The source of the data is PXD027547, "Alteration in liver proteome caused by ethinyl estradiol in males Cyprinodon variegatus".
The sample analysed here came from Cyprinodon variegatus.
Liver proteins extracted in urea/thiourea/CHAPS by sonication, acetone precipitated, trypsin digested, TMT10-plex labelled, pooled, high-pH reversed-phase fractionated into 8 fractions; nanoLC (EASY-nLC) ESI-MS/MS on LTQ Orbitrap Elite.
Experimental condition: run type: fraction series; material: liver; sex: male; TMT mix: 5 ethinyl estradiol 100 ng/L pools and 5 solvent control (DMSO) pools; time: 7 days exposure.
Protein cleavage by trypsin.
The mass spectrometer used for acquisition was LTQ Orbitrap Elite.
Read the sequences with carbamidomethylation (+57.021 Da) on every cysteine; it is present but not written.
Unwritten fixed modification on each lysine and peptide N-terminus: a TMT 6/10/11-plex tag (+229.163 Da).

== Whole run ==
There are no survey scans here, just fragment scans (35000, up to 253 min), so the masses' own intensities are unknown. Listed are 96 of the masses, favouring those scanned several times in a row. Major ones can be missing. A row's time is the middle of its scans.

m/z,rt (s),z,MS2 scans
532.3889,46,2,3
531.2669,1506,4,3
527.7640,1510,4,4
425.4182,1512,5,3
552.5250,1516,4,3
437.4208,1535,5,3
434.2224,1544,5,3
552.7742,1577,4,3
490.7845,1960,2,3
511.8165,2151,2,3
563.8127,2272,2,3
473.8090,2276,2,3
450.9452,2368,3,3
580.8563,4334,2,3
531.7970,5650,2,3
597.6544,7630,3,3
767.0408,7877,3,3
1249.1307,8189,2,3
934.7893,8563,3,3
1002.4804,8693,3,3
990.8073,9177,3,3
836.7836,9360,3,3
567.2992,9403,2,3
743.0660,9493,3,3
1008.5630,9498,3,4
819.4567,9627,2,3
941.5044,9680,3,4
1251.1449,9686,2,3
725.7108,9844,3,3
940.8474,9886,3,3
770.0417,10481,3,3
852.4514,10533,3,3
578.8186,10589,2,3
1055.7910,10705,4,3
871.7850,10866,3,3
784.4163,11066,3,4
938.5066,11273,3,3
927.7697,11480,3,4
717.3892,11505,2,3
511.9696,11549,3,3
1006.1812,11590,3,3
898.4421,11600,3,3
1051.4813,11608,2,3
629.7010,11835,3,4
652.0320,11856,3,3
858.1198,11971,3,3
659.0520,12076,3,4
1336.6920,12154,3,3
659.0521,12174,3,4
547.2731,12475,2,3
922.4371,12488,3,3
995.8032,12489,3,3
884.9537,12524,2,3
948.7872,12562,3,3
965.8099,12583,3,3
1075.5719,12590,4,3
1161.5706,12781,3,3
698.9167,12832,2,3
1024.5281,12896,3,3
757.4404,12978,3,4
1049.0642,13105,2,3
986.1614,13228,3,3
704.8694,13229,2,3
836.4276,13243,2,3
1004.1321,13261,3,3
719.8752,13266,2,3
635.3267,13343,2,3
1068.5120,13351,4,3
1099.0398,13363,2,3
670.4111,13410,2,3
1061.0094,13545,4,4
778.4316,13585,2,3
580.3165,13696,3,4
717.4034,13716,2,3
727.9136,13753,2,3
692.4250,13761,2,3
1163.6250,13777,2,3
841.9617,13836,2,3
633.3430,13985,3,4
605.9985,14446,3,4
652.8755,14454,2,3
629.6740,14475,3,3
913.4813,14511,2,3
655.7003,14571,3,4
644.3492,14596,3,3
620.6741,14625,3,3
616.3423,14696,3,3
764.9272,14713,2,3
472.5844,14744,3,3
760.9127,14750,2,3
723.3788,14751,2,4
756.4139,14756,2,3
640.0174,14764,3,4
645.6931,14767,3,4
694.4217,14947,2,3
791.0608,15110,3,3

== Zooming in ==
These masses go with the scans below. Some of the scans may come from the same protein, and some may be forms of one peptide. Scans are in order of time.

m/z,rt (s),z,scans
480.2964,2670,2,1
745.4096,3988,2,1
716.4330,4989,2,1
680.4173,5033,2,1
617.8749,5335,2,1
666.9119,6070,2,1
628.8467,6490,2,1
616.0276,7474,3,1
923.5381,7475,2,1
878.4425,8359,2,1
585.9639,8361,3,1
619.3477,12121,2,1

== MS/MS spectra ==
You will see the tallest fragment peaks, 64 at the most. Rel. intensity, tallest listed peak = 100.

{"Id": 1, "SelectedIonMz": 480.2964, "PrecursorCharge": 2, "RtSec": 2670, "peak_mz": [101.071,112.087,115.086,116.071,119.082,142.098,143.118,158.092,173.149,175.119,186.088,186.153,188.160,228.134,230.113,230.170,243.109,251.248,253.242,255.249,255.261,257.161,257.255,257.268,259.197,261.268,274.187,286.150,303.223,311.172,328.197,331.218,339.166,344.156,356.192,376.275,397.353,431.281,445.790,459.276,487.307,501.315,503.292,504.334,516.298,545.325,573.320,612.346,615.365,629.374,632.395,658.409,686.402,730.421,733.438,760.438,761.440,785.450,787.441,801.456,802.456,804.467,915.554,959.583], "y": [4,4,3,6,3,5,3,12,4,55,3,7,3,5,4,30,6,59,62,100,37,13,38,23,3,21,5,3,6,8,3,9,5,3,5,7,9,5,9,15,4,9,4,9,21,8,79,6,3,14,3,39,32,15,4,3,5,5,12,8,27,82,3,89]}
Putative peptide: TQGGIVR (very likely, 85%)
Assigned peaks: [(101.07, "immonium Q"), (112.09, "immonium R-NH3"), (158.09, "y1-NH3"), (175.12, "y1"), (228.13, "internal-GGI"), (230.17, "cleaved tag"), (243.11, "internal-QGG"), (257.16, "y2-NH3"), (274.19, "y2"), (303.22, "a1"), (331.22, "b1"), (356.19, "internal-QGGI"), (431.28, "a2"), (459.28, "b2"), (501.32, "y5"), (516.30, "b3"), (545.33, "a4"), (573.32, "b4"), (612.35, "y6-NH3"), (629.37, "y6"), (658.41, "a5"), (686.40, "b5"), (959.58, "precursor")]

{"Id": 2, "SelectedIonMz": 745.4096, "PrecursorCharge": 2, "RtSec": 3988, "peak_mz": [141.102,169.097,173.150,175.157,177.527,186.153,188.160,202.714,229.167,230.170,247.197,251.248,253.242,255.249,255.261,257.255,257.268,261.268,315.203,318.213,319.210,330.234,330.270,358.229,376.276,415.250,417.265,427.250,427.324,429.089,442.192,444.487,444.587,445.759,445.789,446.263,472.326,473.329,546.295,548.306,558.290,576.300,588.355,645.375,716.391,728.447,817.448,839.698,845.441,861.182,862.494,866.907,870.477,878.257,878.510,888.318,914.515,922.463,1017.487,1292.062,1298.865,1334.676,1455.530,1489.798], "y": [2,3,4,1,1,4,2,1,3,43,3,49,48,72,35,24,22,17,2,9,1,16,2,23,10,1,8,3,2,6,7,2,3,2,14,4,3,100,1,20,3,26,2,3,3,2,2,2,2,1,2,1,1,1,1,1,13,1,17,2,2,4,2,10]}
Putative peptide: QSMPATGDPK (near certain, 99%)
Assigned peaks: [(230.17, "cleaved tag"), (330.23, "a1"), (358.23, "b1"), (376.28, "y1"), (417.27, "a2"), (427.25, "b2-H2O"), (442.19, "internal-PATGD"), (473.33, "y2"), (548.31, "a3"), (558.29, "b3-H2O"), (576.30, "b3"), (588.36, "y3"), (645.38, "y4"), (817.45, "a6"), (845.44, "b6"), (914.52, "y7"), (1017.49, "b8")]

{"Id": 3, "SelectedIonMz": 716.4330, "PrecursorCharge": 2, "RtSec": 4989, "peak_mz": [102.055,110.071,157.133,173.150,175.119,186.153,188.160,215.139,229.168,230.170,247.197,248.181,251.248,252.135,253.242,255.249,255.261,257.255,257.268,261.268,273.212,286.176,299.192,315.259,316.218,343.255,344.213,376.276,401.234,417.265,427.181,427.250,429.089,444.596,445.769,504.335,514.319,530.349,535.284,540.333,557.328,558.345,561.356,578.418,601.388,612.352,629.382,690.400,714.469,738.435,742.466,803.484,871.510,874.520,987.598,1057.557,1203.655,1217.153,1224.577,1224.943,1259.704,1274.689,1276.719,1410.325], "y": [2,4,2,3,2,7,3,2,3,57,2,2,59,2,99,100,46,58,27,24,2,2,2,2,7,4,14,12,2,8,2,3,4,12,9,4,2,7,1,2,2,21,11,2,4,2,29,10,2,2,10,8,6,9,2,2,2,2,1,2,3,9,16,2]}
Putative peptide: NTLAIEGQK (near certain, 99%)
Assigned peaks: [(102.06, "immonium E"), (230.17, "cleaved tag"), (286.18, "internal-TLA"), (316.22, "a1"), (344.21, "b1"), (376.28, "y1"), (417.27, "a2"), (427.25, "b2-H2O"), (504.34, "y2"), (530.35, "a3"), (540.33, "b3-H2O"), (558.35, "b3"), (561.36, "y3"), (601.39, "a4"), (612.35, "b4-NH3"), (629.38, "b4"), (690.40, "y4"), (714.47, "a5"), (742.47, "b5"), (803.48, "y5"), (871.51, "b6"), (874.52, "y6"), (987.60, "y7")]

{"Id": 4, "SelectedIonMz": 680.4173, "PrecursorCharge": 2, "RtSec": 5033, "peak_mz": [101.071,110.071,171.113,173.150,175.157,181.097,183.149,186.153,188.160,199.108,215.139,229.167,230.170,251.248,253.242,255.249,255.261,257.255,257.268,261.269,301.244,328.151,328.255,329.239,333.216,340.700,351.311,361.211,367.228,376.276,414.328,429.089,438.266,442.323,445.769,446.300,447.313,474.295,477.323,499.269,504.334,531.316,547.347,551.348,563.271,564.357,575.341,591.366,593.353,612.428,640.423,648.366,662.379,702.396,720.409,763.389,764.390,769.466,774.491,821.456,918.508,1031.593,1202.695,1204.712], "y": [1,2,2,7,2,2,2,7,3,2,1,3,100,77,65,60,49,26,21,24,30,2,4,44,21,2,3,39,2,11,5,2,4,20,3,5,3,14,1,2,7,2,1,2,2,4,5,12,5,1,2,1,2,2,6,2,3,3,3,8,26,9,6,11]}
Putative peptide: VIPTESGAK (near certain, 99%)
Assigned peaks: [(230.17, "cleaved tag"), (301.24, "a1"), (328.15, "internal-PTE"), (329.24, "b1"), (376.28, "y1"), (414.33, "a2"), (442.32, "b2"), (447.31, "y2"), (504.33, "y3"), (591.37, "y4"), (612.43, "a4"), (640.42, "b4"), (702.40, "y5-H2O"), (720.41, "y5"), (769.47, "b5"), (821.46, "y6"), (918.51, "y7"), (1031.59, "y8")]

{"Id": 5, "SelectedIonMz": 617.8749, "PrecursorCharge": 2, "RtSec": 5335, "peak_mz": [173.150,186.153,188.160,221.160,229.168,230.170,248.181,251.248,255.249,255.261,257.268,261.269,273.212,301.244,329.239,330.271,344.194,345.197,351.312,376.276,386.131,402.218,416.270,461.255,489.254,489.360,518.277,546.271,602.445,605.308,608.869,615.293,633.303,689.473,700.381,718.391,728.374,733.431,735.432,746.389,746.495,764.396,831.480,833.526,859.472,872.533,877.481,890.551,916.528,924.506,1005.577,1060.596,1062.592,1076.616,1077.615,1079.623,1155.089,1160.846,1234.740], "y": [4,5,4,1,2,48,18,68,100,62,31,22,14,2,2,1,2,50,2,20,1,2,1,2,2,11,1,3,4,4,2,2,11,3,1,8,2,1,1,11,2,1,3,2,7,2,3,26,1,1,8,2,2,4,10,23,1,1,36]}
Putative peptide: N(deam)GSGSLLK (near certain, 99%)
Assigned peaks: [(230.17, "cleaved tag"), (345.20, "b1"), (376.28, "y1"), (402.22, "b2"), (461.26, "a3"), (489.25, "b3"), (489.36, "y2"), (518.28, "a4"), (546.27, "b4"), (602.45, "y3"), (605.31, "a5"), (608.87, "precursor-H2O++"), (615.29, "b5-H2O"), (633.30, "b5"), (689.47, "y4"), (718.39, "a6"), (728.37, "b6-H2O"), (746.39, "b6"), (746.50, "y5"), (831.48, "a7"), (833.53, "y6"), (859.47, "b7"), (872.53, "y7-H2O"), (890.55, "y7"), (1234.74, "precursor")]

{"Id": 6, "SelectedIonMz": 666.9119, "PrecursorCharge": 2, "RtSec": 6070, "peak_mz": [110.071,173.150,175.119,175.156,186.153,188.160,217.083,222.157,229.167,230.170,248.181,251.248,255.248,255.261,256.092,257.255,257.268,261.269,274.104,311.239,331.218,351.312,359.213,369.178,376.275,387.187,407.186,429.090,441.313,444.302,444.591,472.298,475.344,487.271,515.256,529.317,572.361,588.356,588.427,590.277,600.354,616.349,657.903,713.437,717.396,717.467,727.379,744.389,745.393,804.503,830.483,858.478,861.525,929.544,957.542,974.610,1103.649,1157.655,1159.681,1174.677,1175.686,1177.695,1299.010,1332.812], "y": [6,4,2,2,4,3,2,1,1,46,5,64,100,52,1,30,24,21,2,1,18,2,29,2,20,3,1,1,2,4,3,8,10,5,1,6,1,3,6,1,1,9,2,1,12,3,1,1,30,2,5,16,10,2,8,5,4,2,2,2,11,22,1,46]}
Putative peptide: ELGSELVK (near certain, 99%)
Assigned peaks: [(230.17, "cleaved tag"), (256.09, "internal-GSE-H2O"), (274.10, "internal-GSE"), (331.22, "a1"), (359.21, "b1"), (376.28, "y1"), (387.19, "internal-LGSE"), (444.30, "a2"), (472.30, "b2"), (475.34, "y2"), (529.32, "b3"), (588.36, "a4"), (588.43, "y3"), (616.35, "b4"), (657.90, "precursor-H2O++"), (717.40, "a5"), (717.47, "y4"), (727.38, "b5-H2O"), (745.39, "b5"), (804.50, "y5"), (830.48, "a6"), (858.48, "b6"), (861.53, "y6"), (929.54, "a7"), (957.54, "b7"), (974.61, "y7"), (1332.81, "precursor")]

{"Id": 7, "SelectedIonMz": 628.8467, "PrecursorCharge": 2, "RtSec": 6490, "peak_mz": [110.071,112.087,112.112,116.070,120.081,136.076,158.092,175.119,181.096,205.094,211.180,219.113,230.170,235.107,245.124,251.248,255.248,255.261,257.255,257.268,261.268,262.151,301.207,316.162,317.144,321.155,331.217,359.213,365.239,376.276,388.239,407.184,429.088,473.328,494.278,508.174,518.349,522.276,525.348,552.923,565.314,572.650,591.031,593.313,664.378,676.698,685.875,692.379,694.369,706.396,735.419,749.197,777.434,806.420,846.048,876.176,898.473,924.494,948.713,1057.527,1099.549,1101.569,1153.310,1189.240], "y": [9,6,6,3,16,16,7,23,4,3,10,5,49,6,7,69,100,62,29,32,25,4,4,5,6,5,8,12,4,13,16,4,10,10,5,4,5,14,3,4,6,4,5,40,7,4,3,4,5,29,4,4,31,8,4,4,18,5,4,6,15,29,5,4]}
Putative peptide: EYALAFASR (near certain, 99%)
Assigned peaks: [(112.09, "immonium R-NH3"), (120.08, "immonium F"), (136.08, "immonium Y"), (158.09, "y1-NH3"), (175.12, "y1"), (230.17, "cleaved tag"), (245.12, "y2-NH3"), (262.15, "y2"), (316.16, "y3-NH3"), (331.22, "a1"), (359.21, "b1"), (494.28, "a2"), (522.28, "b2"), (565.31, "a3"), (593.31, "b3"), (664.38, "y6"), (706.40, "b4"), (735.42, "y7"), (777.43, "b5"), (898.47, "y8"), (924.49, "b6")]

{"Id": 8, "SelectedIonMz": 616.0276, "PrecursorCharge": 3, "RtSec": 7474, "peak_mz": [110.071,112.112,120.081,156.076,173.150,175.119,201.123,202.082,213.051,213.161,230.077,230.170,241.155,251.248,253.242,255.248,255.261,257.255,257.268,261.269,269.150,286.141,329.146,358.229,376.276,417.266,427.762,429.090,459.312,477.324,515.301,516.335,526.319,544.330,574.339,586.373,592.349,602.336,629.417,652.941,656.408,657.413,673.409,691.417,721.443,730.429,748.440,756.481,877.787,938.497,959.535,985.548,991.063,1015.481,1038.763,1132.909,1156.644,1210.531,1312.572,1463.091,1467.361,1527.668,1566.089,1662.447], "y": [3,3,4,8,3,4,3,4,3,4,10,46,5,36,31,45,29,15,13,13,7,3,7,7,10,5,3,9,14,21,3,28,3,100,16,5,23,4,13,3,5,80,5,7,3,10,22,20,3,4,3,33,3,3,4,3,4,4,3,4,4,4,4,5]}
Putative peptide: GASVIVNDLGVDTK (near certain, 99%)
Assigned peaks: [(202.08, "internal-ND-CO"), (213.16, "internal-VI"), (230.08, "internal-ND"), (230.17, "cleaved tag"), (286.14, "internal-DLG"), (329.15, "internal-VND"), (358.23, "b2"), (376.28, "y1"), (417.27, "a3"), (459.31, "y2-H2O"), (477.32, "y2"), (516.34, "a4"), (526.32, "b4-H2O"), (544.33, "b4"), (574.34, "y3-H2O"), (592.35, "y3"), (629.42, "a5"), (657.41, "b5"), (673.41, "y4-H2O"), (691.42, "y4"), (730.43, "y5-H2O"), (748.44, "y5"), (756.48, "b6"), (985.55, "b8")]

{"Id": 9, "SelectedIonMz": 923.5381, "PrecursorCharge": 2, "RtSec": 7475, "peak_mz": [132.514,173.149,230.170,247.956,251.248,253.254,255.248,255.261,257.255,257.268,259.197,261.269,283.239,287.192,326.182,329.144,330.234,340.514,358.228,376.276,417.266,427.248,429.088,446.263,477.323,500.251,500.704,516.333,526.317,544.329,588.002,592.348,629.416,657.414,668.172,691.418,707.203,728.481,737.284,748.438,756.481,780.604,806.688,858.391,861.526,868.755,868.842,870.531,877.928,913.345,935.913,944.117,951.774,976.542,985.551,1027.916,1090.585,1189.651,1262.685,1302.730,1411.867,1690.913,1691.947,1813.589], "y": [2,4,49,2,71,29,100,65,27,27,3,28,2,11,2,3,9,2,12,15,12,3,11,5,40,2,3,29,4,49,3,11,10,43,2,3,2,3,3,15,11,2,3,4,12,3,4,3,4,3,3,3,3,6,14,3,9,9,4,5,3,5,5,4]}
The same neutral mass as scan 8, in a different charge state and at about the same time. Recurring here: scan 8's b5, b6, b8, y1, y2, y3, y4 and y5.
Putative peptide: GASVIVNDLGVDTK (near certain, 99%)
Assigned peaks: [(230.17, "cleaved tag"), (259.20, "a1"), (287.19, "b1"), (329.14, "internal-VND"), (330.23, "a2"), (358.23, "b2"), (376.28, "y1"), (417.27, "a3"), (427.25, "b3-H2O"), (477.32, "y2"), (516.33, "a4"), (526.32, "b4-H2O"), (544.33, "b4"), (592.35, "y3"), (629.42, "a5"), (657.41, "b5"), (691.42, "y4"), (748.44, "y5"), (756.48, "b6"), (861.53, "y6"), (870.53, "b7"), (976.54, "y7"), (985.55, "b8"), (1090.59, "y8"), (1189.65, "y9")]

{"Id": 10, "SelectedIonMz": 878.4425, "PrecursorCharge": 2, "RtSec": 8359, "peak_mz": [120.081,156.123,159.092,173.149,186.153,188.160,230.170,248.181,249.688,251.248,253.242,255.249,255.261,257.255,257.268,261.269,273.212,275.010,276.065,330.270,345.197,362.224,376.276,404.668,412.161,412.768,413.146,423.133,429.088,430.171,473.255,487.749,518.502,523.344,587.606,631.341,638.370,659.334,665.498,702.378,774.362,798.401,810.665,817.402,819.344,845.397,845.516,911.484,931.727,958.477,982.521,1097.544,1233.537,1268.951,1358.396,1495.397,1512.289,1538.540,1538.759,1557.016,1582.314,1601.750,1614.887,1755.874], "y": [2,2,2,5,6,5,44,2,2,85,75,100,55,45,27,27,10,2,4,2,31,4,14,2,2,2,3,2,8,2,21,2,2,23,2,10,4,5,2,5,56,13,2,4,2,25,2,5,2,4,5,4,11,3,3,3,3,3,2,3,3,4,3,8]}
Putative peptide: DQWDAICDFK (near certain, 99%)
Assigned peaks: [(120.08, "immonium F"), (159.09, "immonium W"), (230.17, "cleaved tag"), (345.20, "b1"), (376.28, "y1"), (423.13, "internal-CDF"), (430.17, "internal-QWD"), (473.26, "b2"), (523.34, "y2"), (631.34, "a3"), (638.37, "y3"), (659.33, "b3"), (774.36, "b4"), (798.40, "y4"), (817.40, "a5"), (845.40, "b5"), (911.48, "y5"), (958.48, "b6"), (982.52, "y6"), (1097.54, "y7"), (1233.54, "b8"), (1755.87, "precursor")]

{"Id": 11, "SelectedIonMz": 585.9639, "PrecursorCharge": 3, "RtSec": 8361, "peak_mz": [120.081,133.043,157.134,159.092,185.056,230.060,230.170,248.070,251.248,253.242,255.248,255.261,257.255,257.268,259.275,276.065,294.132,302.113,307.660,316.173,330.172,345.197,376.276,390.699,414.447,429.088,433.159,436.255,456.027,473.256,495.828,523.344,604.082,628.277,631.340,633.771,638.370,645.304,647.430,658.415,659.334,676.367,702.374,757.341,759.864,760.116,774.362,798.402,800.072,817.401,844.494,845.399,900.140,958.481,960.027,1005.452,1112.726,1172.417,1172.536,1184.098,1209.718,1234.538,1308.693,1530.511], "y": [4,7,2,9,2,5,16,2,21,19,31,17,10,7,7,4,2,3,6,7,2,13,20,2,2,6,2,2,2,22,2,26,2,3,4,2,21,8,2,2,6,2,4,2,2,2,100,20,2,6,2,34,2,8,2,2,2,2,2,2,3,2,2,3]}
Same neutral mass as scan 10, at another charge and at about the same time. The peaks in common include scan 10's b3, b4, b5, b6, y1, y2, y3 and y4.
Putative peptide: DQWDAICDFK (near certain, 99%)
Assigned peaks: [(120.08, "immonium F"), (133.04, "immonium C(cam)"), (159.09, "immonium W"), (230.17, "cleaved tag"), (248.07, "internal-CD-CO"), (276.07, "internal-CD"), (302.11, "internal-WD"), (345.20, "b1"), (376.28, "y1"), (390.70, "y4-H2O++"), (473.26, "b2"), (523.34, "y2"), (631.34, "a3"), (638.37, "y3"), (659.33, "b3"), (757.34, "b4-NH3"), (774.36, "b4"), (798.40, "y4"), (817.40, "a5"), (845.40, "b5"), (958.48, "b6")]

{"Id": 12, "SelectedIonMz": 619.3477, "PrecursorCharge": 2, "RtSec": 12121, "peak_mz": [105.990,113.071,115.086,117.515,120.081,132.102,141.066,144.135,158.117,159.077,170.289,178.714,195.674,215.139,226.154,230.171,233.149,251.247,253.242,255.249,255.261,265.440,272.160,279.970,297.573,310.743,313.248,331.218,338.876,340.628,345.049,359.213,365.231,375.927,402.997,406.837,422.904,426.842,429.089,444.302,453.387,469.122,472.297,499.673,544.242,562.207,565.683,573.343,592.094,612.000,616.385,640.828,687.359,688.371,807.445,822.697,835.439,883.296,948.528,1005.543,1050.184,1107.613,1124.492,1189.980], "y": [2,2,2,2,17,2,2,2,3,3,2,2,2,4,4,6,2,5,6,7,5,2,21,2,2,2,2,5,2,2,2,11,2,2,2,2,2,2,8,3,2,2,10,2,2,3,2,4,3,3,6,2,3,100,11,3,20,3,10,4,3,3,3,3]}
Putative peptide: ELTDFLGTL (near certain, 99%)
Assigned peaks: [(120.08, "immonium F"), (132.10, "y1"), (141.07, "internal-GT-H2O"), (159.08, "internal-GT"), (215.14, "y2-H2O"), (230.17, "cleaved tag"), (233.15, "y2"), (272.16, "y3-H2O"), (331.22, "a1"), (359.21, "b1"), (444.30, "a2"), (472.30, "b2"), (573.34, "b3"), (688.37, "b4"), (807.45, "a5"), (835.44, "b5"), (948.53, "b6"), (1005.54, "b7")]

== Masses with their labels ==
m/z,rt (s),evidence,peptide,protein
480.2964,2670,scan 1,TQGGIVR,Peroxisomal multifunctional enzyme type 2 (A0A3Q2GPE7)
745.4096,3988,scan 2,QSMPATGDPK,Putative protein-lysine deacylase ABHD14B (A0A3Q2FK39)
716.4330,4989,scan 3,NTLAIEGQK,Peroxisomal multifunctional enzyme type 2 (A0A3Q2GPE7)
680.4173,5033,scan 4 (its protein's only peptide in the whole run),VIPTESGAK,BAAT/Acyl-CoA thioester hydrolase C-terminal domain-containing protein (A0A3Q2E0I6) (rests on one peptide)
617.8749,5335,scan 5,N(deam)GSGSLLK,Peroxisomal multifunctional enzyme type 2 (A0A3Q2GPE7)
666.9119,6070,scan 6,ELGSELVK,Peroxisomal multifunctional enzyme type 2 (A0A3Q2GPE7)
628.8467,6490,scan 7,EYALAFASR,Peroxisomal multifunctional enzyme type 2 (A0A3Q2GPE7)
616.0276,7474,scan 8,GASVIVNDLGVDTK,Peroxisomal multifunctional enzyme type 2 (A0A3Q2GPE7)
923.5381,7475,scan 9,GASVIVNDLGVDTK,Peroxisomal multifunctional enzyme type 2 (A0A3Q2GPE7)
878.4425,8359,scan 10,DQWDAICDFK,Peroxisomal multifunctional enzyme type 2 (A0A3Q2GPE7)
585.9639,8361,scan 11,DQWDAICDFK,Peroxisomal multifunctional enzyme type 2 (A0A3Q2GPE7)
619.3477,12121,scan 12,ELTDFLGTL,Putative protein-lysine deacylase ABHD14B (A0A3Q2FK39)

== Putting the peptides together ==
- Scans 1, 3, 5, 6, 7, 8, 9, 10 and 11: 7 peptides of Peroxisomal multifunctional enzyme type 2 (A0A3Q2GPE7). These scans cover residues 22-44, 174-182, 250-256, 269-278, 638-645 and 671-678 of its 737 residues.
- Scans 2 and 12: 2 peptides of Putative protein-lysine deacylase ABHD14B (A0A3Q2FK39). These scans cover residues 24-33 and 203-211 of its 211 residues.